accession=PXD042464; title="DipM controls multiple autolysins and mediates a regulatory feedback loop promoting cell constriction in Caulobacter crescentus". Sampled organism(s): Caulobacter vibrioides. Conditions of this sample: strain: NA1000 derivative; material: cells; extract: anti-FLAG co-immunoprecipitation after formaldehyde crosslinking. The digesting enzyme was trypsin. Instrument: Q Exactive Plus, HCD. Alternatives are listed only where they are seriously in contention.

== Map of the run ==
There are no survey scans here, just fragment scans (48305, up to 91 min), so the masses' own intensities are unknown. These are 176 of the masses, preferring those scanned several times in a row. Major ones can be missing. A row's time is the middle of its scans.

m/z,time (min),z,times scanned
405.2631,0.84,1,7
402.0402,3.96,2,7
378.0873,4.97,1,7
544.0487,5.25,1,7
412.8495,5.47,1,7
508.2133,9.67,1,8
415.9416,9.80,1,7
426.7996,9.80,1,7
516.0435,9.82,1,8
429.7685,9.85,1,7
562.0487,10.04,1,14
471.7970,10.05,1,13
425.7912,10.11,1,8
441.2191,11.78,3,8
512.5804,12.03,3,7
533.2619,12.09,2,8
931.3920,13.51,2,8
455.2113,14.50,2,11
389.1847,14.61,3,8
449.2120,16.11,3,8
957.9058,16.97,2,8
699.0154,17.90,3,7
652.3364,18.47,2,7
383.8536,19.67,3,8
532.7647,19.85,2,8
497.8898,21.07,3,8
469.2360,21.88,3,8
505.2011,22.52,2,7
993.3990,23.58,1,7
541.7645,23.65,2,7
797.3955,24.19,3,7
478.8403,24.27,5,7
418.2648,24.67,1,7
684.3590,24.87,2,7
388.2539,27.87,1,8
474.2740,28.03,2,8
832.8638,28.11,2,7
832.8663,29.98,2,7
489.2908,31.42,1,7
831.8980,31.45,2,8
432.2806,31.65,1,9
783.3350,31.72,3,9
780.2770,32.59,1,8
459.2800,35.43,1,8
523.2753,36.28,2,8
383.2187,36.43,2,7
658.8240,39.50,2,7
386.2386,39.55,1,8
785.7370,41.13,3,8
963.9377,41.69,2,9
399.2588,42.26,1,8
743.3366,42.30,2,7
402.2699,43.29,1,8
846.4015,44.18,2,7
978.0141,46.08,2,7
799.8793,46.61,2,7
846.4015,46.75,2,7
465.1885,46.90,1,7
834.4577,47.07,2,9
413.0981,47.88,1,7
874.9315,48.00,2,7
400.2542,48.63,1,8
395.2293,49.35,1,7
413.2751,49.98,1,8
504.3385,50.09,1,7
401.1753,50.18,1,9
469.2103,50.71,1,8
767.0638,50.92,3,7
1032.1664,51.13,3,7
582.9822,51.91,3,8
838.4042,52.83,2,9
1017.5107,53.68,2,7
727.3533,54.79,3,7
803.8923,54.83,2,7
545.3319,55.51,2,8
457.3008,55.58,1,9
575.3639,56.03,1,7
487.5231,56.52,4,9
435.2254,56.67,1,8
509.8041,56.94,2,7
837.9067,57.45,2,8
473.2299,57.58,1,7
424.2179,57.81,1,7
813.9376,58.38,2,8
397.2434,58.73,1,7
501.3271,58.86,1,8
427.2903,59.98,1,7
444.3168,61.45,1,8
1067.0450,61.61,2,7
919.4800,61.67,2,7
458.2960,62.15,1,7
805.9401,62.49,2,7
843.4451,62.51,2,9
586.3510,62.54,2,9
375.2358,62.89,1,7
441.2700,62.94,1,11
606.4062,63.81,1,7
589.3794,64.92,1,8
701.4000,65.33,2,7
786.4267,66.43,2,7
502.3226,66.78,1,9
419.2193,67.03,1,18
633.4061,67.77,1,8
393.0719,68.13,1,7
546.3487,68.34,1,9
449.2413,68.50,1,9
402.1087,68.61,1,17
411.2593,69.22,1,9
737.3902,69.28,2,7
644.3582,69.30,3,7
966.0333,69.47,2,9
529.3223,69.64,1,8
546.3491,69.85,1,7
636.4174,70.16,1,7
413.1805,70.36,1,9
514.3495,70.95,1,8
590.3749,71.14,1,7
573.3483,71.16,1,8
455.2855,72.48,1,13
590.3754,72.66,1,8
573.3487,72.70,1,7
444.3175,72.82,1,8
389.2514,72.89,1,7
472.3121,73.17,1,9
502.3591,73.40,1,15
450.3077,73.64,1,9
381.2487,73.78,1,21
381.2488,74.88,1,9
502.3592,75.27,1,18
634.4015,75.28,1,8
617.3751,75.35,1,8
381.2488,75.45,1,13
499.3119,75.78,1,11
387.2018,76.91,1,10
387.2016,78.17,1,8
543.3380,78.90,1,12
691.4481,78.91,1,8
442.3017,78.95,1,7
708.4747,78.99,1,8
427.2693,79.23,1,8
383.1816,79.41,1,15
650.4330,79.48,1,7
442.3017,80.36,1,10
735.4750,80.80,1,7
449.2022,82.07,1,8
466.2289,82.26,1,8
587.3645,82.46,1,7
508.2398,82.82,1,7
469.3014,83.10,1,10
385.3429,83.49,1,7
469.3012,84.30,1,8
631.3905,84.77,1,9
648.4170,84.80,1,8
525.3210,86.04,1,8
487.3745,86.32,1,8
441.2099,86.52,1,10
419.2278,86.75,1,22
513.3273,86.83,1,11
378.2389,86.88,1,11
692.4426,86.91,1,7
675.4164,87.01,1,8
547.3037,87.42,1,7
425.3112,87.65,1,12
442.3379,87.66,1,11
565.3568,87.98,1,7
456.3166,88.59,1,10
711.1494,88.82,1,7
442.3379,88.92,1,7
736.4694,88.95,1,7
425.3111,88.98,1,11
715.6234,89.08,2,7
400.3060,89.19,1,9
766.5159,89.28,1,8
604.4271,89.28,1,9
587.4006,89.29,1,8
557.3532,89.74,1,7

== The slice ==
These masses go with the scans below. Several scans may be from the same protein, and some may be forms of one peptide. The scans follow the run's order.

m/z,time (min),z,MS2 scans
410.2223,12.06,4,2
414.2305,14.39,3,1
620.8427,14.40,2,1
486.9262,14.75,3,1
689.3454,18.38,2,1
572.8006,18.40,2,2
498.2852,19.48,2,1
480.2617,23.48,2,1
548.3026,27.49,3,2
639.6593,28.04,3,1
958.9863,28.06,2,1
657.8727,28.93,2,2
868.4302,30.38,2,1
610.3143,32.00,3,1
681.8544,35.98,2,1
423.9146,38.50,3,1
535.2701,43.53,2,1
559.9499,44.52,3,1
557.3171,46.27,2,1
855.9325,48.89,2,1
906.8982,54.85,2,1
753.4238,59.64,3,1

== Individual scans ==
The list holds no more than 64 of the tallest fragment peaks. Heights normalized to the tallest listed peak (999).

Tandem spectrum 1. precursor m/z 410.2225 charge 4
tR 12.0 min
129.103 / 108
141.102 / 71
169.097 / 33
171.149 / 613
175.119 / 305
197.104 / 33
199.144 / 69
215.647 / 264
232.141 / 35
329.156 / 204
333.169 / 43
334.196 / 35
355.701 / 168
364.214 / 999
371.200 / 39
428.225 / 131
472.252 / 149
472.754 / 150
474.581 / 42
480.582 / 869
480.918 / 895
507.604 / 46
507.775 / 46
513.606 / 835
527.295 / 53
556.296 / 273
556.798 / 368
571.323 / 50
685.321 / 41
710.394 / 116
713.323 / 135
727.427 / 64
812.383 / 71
Peak assignments: internal-PA-28 (141.102); internal-PA (169.097); a2 (171.149); y1 (175.119); b2 (199.144); y3^2 (215.647); internal-GRD (329.156); y6-17^2 (355.701); y6^2 (364.214); y10^3 (371.200); internal-VGRD (428.225); y8^2 (472.252); y8^2 iso1 (472.754); y13^3 (480.582); y13^3 iso1 (480.918); y9^2 (507.775); y14^3 (513.606); b5 (527.295); y10^2 (556.296); y10^2 iso1 (556.798); y6-17 (710.394); y6 (727.427)
Suggested sequence: VVGRDPASEPAEVRR
Estimated confidence: confident
Source protein: ABC transporter, ATP-binding protein (CCNA_01586, A0A0H3C8C0)

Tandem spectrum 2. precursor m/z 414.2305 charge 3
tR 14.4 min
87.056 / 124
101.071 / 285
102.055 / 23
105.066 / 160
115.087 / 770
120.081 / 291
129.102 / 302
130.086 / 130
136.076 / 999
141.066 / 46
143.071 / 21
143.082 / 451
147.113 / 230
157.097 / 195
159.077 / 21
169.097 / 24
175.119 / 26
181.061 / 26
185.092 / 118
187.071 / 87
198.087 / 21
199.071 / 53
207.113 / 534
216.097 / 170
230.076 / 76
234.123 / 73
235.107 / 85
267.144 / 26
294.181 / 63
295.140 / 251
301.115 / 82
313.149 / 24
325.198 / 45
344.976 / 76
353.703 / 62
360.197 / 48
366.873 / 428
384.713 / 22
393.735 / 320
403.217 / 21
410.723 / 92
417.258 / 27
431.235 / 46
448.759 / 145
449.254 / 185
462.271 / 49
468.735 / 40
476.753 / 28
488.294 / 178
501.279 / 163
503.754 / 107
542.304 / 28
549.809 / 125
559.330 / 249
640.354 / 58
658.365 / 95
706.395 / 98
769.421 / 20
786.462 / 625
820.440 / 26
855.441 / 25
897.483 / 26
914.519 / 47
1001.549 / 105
Peak assignments: imm. Q (101.071); a2 (115.087); imm. F (120.081); y1-18 (129.102); y1-17 (130.086); b2 (143.082); y1 (147.113); y2 (294.181); internal-PSQ-18 (295.140); internal-PSQ (313.149); internal-PAR (325.198); y10^3 (366.873); y7^2 (393.735); y8-17^2 (449.254); y4 (462.271); y9^2 (501.279); y10^2 (549.809); internal-PARPAF (640.354); y7 (786.462); y8 (914.519); y9 (1001.549)
Suggested sequence: AAPSQPARPAFK
Estimated confidence: confident
Source protein: Cell cycle regulatory protein GcrA (gcrA, A0A0H3C9J4)
Likely interfering peptide: AYADNFAANRK, 3+, precursor 414.21. Ions: b2 (235.107); y3 (417.258); y4 (488.294); y5 (559.330); y6 (706.395); y7 (820.440)

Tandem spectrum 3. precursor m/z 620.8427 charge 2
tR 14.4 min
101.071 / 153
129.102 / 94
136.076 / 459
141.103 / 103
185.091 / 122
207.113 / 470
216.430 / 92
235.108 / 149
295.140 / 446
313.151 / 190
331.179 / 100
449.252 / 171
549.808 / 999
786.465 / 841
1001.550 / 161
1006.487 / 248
The same neutral mass as scan 2, in a different charge state and at about the same time. Recurring here: scan 2's y7, y9 and y10^2.
Peak assignments: imm. Q (101.071); y1-18 (129.102); internal-PS (185.091); internal-PSQ-18 (295.140); internal-PSQ (313.151); y8-17^2 (449.252); y10^2 (549.808); y7 (786.465); y9 (1001.550)
Suggested sequence: AAPSQPARPAFK
Estimated confidence: probable
Source protein: Cell cycle regulatory protein GcrA (gcrA, A0A0H3C9J4)

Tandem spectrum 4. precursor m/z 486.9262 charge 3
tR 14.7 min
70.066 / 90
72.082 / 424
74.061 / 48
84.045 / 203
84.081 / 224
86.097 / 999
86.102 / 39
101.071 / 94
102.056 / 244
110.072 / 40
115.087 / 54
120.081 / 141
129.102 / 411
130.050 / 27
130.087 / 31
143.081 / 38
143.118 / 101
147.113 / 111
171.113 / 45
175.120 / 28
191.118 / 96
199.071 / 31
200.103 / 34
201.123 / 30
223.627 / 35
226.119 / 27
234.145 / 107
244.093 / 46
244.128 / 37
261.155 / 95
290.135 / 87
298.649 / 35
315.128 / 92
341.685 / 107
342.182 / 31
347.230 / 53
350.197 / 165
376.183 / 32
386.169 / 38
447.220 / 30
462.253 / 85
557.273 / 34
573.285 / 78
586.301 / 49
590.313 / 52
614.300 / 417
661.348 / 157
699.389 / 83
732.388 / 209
Peak assignments: y1^2 (74.061); imm. Q-17 (84.045); imm. K-17 (84.081); imm. L/I (86.097); imm. Q (101.071); internal-AA-28 (115.087); y1-18 (129.102); y1-17 (130.087); internal-AA (143.081); internal-GL-28 (143.118); y1 (147.113); internal-GL (171.113); internal-AQ (200.103); internal-LS (201.123); y2 (234.145); internal-QD (244.093); b7-18^2 (298.649); internal-AQD (315.128); y3 (347.230); internal-AAQD (386.169); y4 (462.253); b6 (557.273); y5-17 (573.285); a7 (586.301); y5 (590.313); b7 (614.300); y6 (661.348); y7 (732.388)
Suggested sequence: TGRGGQGLAAQDLSK
Estimated confidence: confident
Source protein: DNA gyrase subunit A (gyrA, A0A0H3C8L4)

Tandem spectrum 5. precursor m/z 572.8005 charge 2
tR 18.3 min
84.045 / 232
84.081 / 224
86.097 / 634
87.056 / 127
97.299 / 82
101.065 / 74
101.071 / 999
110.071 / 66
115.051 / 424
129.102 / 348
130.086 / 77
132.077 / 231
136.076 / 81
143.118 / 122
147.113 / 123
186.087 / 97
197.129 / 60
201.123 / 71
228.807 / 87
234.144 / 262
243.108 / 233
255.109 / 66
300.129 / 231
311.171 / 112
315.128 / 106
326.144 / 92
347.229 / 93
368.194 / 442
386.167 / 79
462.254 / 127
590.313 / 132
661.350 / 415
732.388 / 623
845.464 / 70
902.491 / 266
Relative to scan 4, the neutral mass is about 314.17 Da lighter. Recurring here: that scan's y1, y2, y3, y4, y5, y6 and y7. Shifted by that mass: that scan's b6 to 243.108 (b3 here), b7 to 300.129 (b4 here).
Peak assignments: imm. Q-17 (84.045); imm. K-17 (84.081); imm. L/I (86.097); a2 (87.056); imm. Q (101.071); b2 (115.051); y1-18 (129.102); y1-17 (130.086); y1 (147.113); internal-GQ (186.087); internal-LS (201.123); y2 (234.144); b3 (243.108); b4 (300.129); internal-AQD (315.128); y3 (347.229); internal-AAQD (386.167); y4 (462.254); y5 (590.313); y6 (661.350); y7 (732.388); y8 (845.464); y9 (902.491)
Suggested sequence: GGQGLAAQDLSK
Estimated confidence: confident
Source protein: DNA gyrase subunit A (gyrA, A0A0H3C8L4)

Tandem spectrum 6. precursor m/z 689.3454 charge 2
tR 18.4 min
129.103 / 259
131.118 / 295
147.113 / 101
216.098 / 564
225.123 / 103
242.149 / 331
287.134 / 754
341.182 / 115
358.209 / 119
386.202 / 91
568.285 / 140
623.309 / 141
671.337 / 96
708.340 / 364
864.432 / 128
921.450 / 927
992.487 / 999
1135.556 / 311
Peak assignments: b3 (216.098); internal-AAV (242.149); b4 (287.134); a5 (358.209); b5 (386.202); y7 (708.340); y9 (864.432); y10 (921.450); y11 (992.487)
Suggested sequence: SGAAVAGGVGGANYAR
Estimated confidence: probable
Source protein: Killing protein CdzD (cdzD, A0A0H3J1I9)

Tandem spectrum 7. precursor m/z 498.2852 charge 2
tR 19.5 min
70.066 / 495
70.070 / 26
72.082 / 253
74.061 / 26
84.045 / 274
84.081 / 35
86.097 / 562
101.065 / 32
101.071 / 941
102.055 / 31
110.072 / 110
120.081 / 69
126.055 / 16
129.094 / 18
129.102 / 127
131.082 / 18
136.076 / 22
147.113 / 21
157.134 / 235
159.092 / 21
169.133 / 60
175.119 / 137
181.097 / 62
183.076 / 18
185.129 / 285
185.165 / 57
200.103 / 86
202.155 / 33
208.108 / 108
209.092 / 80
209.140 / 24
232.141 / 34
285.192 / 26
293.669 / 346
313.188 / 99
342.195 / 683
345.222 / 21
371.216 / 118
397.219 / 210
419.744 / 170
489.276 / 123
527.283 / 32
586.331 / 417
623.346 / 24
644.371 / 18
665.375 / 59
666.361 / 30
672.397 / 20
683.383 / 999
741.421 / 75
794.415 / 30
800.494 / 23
Peak assignments: imm. P (70.066); imm. Q-17 (84.045); imm. L/I (86.097); imm. Q (101.071); a2 (157.134); y1 (175.119); b2 (185.129); internal-AQ (200.103); y2 (232.141); a3 (285.192); y6^2 (293.669); b3 (313.188); y7^2 (342.195); y3 (345.222); y8-18^2 (397.219); y5 (489.276); y6 (586.331); y7-18 (665.375); y7-17 (666.361); y7 (683.383); y8-17 (794.415)
Suggested sequence: LAQPPGSLGR
Estimated confidence: confident
Source protein: Uncharacterized protein (CCNA_02774, A0A0H3C9Y6)

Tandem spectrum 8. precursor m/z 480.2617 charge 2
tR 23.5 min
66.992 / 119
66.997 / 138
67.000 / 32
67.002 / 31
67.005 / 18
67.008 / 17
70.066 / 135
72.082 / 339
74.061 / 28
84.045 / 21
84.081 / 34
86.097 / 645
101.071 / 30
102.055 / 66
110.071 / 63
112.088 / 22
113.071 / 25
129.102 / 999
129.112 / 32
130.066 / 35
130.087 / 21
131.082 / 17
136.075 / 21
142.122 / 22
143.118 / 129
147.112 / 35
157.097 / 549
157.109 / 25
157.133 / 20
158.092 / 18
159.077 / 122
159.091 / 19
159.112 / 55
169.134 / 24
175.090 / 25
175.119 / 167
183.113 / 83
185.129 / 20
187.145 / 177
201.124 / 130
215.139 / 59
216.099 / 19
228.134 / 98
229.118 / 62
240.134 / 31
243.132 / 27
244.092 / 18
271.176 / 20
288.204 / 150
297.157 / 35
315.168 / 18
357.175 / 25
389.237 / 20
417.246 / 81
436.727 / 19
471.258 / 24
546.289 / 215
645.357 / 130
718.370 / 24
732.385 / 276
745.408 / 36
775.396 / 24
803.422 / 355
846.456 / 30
Peak assignments: imm. V (72.082); imm. E-18 (84.045); imm. L/I (86.097); imm. E (102.055); imm. R-17 (112.088); a2 (129.102); imm. R (129.112); internal-AS-28 (131.082); b2 (157.097); y1-18 (157.109); y1-17 (158.092); internal-AS (159.077); y1 (175.119); internal-VE-28 (201.124); internal-EL-28 (215.139); b3 (228.134); internal-VE (229.118); internal-EL (243.132); y2-17 (271.176); y2 (288.204); b4-18 (297.157); b4 (315.168); y3 (417.246); p-18^2 (471.258); y4 (546.289); y5 (645.357); y6 (732.385); y7 (803.422)
Suggested sequence: GVASVEELR
Estimated confidence: confident
Source protein: DNA gyrase subunit A (gyrA, A0A0H3C8L4)

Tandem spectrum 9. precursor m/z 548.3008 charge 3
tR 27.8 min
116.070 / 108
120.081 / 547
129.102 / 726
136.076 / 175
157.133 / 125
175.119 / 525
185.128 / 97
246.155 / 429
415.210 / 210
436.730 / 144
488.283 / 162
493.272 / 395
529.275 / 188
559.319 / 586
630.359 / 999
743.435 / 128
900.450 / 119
Peak assignments: internal-AL-28 (157.133); y1 (175.119); internal-AL (185.128); y2 (246.155); b8^2 (415.210); y4 (488.283); b5 (529.275); y5 (559.319); y6 (630.359); y7 (743.435); b9 (900.450)
Suggested sequence: DGRVTKGDALAALEAR
Estimated confidence: confident
Source protein: Dihydrolipoyllysine-residue succinyltransferase component of 2-oxoglutarate dehydrogenase complex (sucB, A0A0H3C529)

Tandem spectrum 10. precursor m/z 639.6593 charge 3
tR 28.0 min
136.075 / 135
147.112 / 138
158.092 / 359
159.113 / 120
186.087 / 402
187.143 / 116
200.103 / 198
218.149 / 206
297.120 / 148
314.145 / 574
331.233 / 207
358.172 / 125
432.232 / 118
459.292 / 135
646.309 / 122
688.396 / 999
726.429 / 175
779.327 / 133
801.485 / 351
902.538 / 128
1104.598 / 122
Peak assignments: y1 (147.112); a2 (158.092); b2 (186.087); internal-AQ (200.103); y2 (218.149); b3-17 (297.120); b3 (314.145); y3 (331.233); internal-TQQ (358.172); y4 (459.292); y6 (688.396); y7 (801.485)
Suggested sequence: NAQAGGVSEGGSTITQQLAK
Estimated confidence: probable
Source protein: Multimodular transpeptidase-transglycosylase PBP 1A (pbp1A, A0A0H3C701)

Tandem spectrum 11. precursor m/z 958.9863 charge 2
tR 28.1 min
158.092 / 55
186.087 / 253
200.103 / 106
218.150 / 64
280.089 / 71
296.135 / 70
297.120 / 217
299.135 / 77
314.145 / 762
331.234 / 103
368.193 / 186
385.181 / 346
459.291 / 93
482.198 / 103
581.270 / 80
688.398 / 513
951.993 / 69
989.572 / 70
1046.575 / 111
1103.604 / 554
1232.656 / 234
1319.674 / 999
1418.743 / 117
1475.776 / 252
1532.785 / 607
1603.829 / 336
Same neutral mass as scan 10, at another charge and at about the same time. Recurring here: scan 10's b2, b3, y2, y3, y4 and y6.
Peak assignments: a2 (158.092); b2 (186.087); internal-AQ (200.103); y2 (218.150); b3-18 (296.135); b3-17 (297.120); b3 (314.145); y3 (331.234); b4 (385.181); y4 (459.291); b6-17 (482.198); b7-17 (581.270); y6 (688.398); y9 (989.572); y10 (1046.575); y11 (1103.604); y12 (1232.656); y13 (1319.674); y14 (1418.743); y15 (1475.776); y16 (1532.785); y17 (1603.829)
Suggested sequence: NAQAGGVSEGGSTITQQLAK
Estimated confidence: confident
Source protein: Multimodular transpeptidase-transglycosylase PBP 1A (pbp1A, A0A0H3C701)

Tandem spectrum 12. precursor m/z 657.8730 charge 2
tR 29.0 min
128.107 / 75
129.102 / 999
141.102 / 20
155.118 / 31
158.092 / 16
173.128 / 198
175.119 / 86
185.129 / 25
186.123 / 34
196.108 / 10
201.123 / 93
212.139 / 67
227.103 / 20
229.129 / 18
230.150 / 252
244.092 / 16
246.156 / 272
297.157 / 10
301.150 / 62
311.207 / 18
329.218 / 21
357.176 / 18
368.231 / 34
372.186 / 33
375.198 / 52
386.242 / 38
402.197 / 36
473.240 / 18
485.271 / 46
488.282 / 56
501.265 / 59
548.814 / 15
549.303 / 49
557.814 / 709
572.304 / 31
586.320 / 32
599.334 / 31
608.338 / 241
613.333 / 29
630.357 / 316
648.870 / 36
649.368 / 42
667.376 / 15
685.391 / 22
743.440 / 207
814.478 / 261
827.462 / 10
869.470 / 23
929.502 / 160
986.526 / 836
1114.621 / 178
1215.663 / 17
Against scan 9, this peptide measures about 328.15 Da lighter. Recurring here: scan 9's y1, y2, y4, y6 and y7. Moved by the same mass: that scan's b5 to 201.123 (b2 here), b9 to 572.304 (b6 here).
Peak assignments: y1-17 (158.092); a2 (173.128); y1 (175.119); internal-AL (185.129); internal-KG (186.123); b2 (201.123); internal-TK-18 (212.139); y2-17 (229.129); internal-TK (230.150); internal-GDA (244.092); y2 (246.156); internal-KGD (301.150); b3-18 (311.207); b3 (329.218); internal-GDAL (357.176); b4-18 (368.231); internal-KGDA (372.186); y3 (375.198); b4 (386.242); internal-TKGD (402.197); y4 (488.282); b5 (501.265); y11-18^2 (548.814); y11-17^2 (549.303); y11^2 (557.814); b6 (572.304); y12-18^2 (599.334); y12^2 (608.338); y6-17 (613.333); y6 (630.357); p-18^2 (648.870); p-18^2 iso1 (649.368); b7-18 (667.376); b7 (685.391); y7 (743.440); y8 (814.478); b9 (827.462); y9 (929.502); y10 (986.526); y11 (1114.621); y12 (1215.663)
Suggested sequence: VTKGDALAALEAR
Estimated confidence: confident
Source protein: Dihydrolipoyllysine-residue succinyltransferase component of 2-oxoglutarate dehydrogenase complex (sucB, A0A0H3C529)

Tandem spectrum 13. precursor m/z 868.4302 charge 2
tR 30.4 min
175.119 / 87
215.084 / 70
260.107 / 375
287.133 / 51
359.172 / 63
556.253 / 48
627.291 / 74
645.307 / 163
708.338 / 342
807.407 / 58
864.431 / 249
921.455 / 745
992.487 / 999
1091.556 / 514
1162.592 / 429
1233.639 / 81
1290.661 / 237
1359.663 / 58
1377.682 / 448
Compared with scan 6, the neutral mass is about 358.17 Da heavier. The peaks in common include scan 6's y7, y9, y10 and y11. Shifted by that mass: that scan's b4 to 645.307 (b8 here).
Peak assignments: y1 (175.119); b3 (260.107); internal-SGAA (287.133); b4 (359.172); b7-18 (556.253); b8-18 (627.291); b8 (645.307); y7 (708.338); y8 (807.407); y9 (864.431); y10 (921.455); y11 (992.487); y12 (1091.556); y13 (1162.592); y14 (1233.639); y15 (1290.661); y16-18 (1359.663); y16 (1377.682)
Suggested sequence: GAMVSGAAVAGGVGGANYAR
Estimated confidence: confident
Source protein: Killing protein CdzD (cdzD, A0A0H3J1I9)

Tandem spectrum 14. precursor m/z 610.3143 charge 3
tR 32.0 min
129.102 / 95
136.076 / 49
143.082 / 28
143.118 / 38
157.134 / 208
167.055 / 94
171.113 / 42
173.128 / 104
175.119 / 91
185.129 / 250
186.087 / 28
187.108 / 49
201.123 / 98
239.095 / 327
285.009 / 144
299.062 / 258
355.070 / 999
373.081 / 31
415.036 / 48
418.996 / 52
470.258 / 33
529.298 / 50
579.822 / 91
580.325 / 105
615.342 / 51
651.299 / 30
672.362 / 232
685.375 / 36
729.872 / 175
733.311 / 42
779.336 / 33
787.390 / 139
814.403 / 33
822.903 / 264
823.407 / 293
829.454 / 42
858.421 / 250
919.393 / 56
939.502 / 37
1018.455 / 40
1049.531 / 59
Peak assignments: a2 (157.134); y1 (175.119); b2 (185.129); y8-17^2 (470.258); y9^2 (529.298); y10^2 (579.822); y10^2 iso1 (580.325); y11^2 (615.342); y12^2 (672.362); y13^2 (729.872); y14^2 (787.390); y15-17^2 (814.403); y15^2 (822.903); y15^2 iso1 (823.407); y16^2 (858.421); y8-17 (939.502)
Suggested sequence: IAADDNATTPALTGWRR
Estimated confidence: confident
Source protein: Ribonuclease D (rnd, A0A0H3CAA2)

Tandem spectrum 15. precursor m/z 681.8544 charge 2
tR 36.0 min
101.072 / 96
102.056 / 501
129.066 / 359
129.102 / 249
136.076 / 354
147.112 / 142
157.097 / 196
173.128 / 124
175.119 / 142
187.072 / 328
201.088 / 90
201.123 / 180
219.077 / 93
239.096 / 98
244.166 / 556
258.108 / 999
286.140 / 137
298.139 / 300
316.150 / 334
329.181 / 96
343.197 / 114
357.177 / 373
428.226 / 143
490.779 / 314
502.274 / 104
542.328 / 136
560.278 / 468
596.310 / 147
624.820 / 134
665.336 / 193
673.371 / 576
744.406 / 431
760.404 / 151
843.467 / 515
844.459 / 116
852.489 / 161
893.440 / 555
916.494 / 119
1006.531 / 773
Peak assignments: a2 (101.072); imm. E (102.056); b2 (129.066); y1-18 (129.102); imm. Y (136.076); y1 (147.112); internal-GE (187.072); b3 (258.108); internal-GEV (286.140); a4 (329.181); b4 (357.177); y7 (560.278); y10 (843.467); y11 (1006.531)
Suggested sequence: AGEVYGLLGGNGAGK
Estimated confidence: confident
Source protein: ABC transporter, ATP-binding protein (CCNA_01586, A0A0H3C8C0)
Likely interfering peptide: LSDM[Oxidation]GVAMGLQPK, 2+, precursor 681.84. Ions: b2 (201.123); y2 (244.166); b3 (316.150); y5 (542.328); y6 (673.371); y7 (744.406)

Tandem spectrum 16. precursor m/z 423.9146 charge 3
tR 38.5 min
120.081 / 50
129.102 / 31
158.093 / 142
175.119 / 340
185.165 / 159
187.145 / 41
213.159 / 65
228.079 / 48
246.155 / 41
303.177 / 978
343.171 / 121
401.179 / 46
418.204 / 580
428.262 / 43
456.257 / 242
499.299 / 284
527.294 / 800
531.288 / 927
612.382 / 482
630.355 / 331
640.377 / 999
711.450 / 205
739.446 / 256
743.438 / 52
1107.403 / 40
Peak assignments: y1-17 (158.093); y1 (175.119); internal-LV-28 (185.165); internal-LV (213.159); y2 (246.155); y3 (303.177); b3 (343.171); y4-17 (401.179); y4 (418.204); a4 (428.262); b4 (456.257); a5 (499.299); b5 (527.294); y5 (531.288); a6 (612.382); y6 (630.355); b6 (640.377); a7 (711.450); b7 (739.446); y7 (743.438)
Suggested sequence: RGELALVLDGAR
Estimated confidence: confident
Source protein: Ribonuclease D (rnd, A0A0H3CAA2)

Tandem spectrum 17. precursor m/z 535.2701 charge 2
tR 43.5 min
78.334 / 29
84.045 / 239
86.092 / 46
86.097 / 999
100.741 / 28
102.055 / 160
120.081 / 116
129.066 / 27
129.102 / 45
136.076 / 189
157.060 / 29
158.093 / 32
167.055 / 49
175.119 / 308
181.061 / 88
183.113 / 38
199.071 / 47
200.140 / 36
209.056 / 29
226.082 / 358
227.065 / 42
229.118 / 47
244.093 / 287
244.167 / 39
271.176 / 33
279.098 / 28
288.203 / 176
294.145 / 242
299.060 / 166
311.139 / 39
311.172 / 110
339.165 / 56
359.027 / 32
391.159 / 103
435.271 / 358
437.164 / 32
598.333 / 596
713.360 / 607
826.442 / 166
Peak assignments: imm. E-18 (84.045); imm. L/I (86.097); a1 (102.055); imm. F (120.081); imm. Y (136.076); y1-17 (158.093); y1 (175.119); b2-18 (226.082); b2-17 (227.065); internal-ID (229.118); b2 (244.093); y2-17 (271.176); internal-DY (279.098); y2 (288.203); internal-YF (311.139); b3-18 (339.165); y3 (435.271); y4 (598.333); y5 (713.360); y6 (826.442)
Suggested sequence: ENIDYFLR
Estimated confidence: confident
Source protein: ABC transporter, ATP-binding protein (CCNA_01586, A0A0H3C8C0)

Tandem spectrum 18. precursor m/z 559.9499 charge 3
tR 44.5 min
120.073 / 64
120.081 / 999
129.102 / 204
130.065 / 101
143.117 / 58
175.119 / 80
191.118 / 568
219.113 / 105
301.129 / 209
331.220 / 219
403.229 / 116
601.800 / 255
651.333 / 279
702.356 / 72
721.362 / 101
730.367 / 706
Peak assignments: imm. F (120.081); y1 (175.119); a2 (191.118); b2 (219.113); y2 (331.220); y10^2 (601.800); y11^2 (651.333); y13-18^2 (721.362); y13^2 (730.367)
Suggested sequence: AFGTVGLAEEAWDRR
Estimated confidence: probable
Source protein: ABC transporter, ATP-binding protein (CCNA_01586, A0A0H3C8C0)

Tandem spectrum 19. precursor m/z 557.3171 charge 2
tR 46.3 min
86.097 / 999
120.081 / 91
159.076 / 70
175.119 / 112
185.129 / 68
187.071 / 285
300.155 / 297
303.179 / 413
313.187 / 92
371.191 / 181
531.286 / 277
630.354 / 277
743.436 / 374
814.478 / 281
Relative to scan 16, the neutral mass is about 156.10 Da lighter. Shared peaks include that scan's y1, y3, y5, y6 and y7. Shifted by that mass: scan 16's b3 to 187.071 (b2 here), b4 to 300.155 (b3 here), b5 to 371.191 (b4 here).
Peak assignments: imm. L/I (86.097); a2 (159.076); y1 (175.119); internal-LA (185.129); b2 (187.071); b3 (300.155); y3 (303.179); b4 (371.191); y5 (531.286); y6 (630.354); y7 (743.436); y8 (814.478)
Suggested sequence: GELALVLDGAR
Estimated confidence: confident
Source protein: Ribonuclease D (rnd, A0A0H3CAA2)

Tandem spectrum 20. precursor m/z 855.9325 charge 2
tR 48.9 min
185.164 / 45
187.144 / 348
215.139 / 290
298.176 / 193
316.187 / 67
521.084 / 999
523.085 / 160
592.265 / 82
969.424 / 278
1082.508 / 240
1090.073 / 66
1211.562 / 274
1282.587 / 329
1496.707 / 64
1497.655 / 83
Peak assignments: a2 (187.144); b2 (215.139); b3-18 (298.176); b3 (316.187); y6 (592.265); y9 (969.424); y10 (1082.508); y11 (1211.562); y12 (1282.587); y14 (1496.707)
Suggested sequence: TLTLAEIDYVSGGSER
Estimated confidence: probable
Source protein: Killing protein CdzD (cdzD, A0A0H3J1I9)

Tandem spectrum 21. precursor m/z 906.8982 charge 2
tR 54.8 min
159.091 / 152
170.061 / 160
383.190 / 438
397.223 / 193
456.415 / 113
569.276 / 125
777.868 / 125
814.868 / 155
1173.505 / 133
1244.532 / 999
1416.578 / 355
Peak assignments: imm. W (159.091); internal-PIGD (383.190); b3 (397.223); b5 (569.276); b11 (1173.505); y11 (1244.532); y13 (1416.578)
Suggested sequence: WPIGDPSSEGFTFC[Carbamidomethyl]GR
Estimated confidence: possible
Source protein: Cell cycle regulatory protein GcrA (gcrA, A0A0H3C9J4), if the peptide is right

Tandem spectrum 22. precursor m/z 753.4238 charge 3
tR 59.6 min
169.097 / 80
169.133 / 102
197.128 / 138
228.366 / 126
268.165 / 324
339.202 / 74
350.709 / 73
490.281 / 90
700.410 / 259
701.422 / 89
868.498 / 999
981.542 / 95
Peak assignments: internal-AP (169.097); internal-PV-28 (169.133); internal-PV (197.128); internal-PVA (268.165); internal-PVAA (339.202); y6^2 (350.709); y6 (700.410); y8 (868.498)
Suggested sequence: VTPVEAPTSVPVAAAPAPLPAFR
Estimated confidence: possible
Source protein: Cell cycle regulatory protein GcrA (gcrA, A0A0H3C9J4), if the peptide is right

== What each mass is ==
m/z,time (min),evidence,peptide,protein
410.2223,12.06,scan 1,VVGRDPASEPAEVRR,"ABC transporter, ATP-binding protein (A0A0H3C8C0)"
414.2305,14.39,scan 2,AAPSQPARPAFK,gcrA
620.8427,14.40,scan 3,AAPSQPARPAFK,gcrA
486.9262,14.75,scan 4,TGRGGQGLAAQDLSK,gyrA
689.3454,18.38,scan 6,SGAAVAGGVGGANYAR,cdzD
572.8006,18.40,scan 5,GGQGLAAQDLSK,gyrA
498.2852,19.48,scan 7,LAQPPGSLGR,Uncharacterized protein (A0A0H3C9Y6)
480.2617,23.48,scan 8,GVASVEELR,gyrA
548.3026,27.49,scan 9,DGRVTKGDALAALEAR,sucB
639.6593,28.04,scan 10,NAQAGGVSEGGSTITQQLAK,pbp1A
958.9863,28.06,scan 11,NAQAGGVSEGGSTITQQLAK,pbp1A
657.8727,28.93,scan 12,VTKGDALAALEAR,sucB
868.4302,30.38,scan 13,GAMVSGAAVAGGVGGANYAR,cdzD
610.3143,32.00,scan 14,IAADDNATTPALTGWRR,rnd
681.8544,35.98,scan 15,AGEVYGLLGGNGAGK,"ABC transporter, ATP-binding protein (A0A0H3C8C0)"
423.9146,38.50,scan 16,RGELALVLDGAR,rnd
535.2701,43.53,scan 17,ENIDYFLR,"ABC transporter, ATP-binding protein (A0A0H3C8C0)"
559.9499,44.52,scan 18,AFGTVGLAEEAWDRR,"ABC transporter, ATP-binding protein (A0A0H3C8C0)"
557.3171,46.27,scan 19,GELALVLDGAR,rnd
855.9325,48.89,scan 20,TLTLAEIDYVSGGSER,cdzD
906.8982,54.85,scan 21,WPIGDPSSEGFTFC[Carbamidomethyl]GR (uncertain),"gcrA, if the peptide is right"
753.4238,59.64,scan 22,VTPVEAPTSVPVAAAPAPLPAFR (uncertain),"gcrA, if the peptide is right"

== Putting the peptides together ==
- Scans 1, 15, 17 and 18: 4 peptides of ABC transporter, ATP-binding protein (CCNA_01586, A0A0H3C8C0). These scans cover residues 31-45, 65-79, 98-105 and 119-133 of its 241 residues.
- Scans 4, 5 and 8: 3 peptides of DNA gyrase subunit A (gyrA, A0A0H3C8L4). These scans cover residues 253-261 and 825-839 of its 919 residues.
- Scans 6, 13 and 20: 3 peptides of Killing protein CdzD (cdzD, A0A0H3J1I9). These scans cover residues 3-38 of its 84 residues.
- Scans 9 and 12: 2 peptides of Dihydrolipoyllysine-residue succinyltransferase component of 2-oxoglutarate dehydrogenase complex (sucB, A0A0H3C529). These scans cover residues 138-153 of its 402 residues.
- Scans 14, 16 and 19: 3 peptides of Ribonuclease D (rnd, A0A0H3CAA2). These scans cover residues 337-353 and 365-376 of its 389 residues.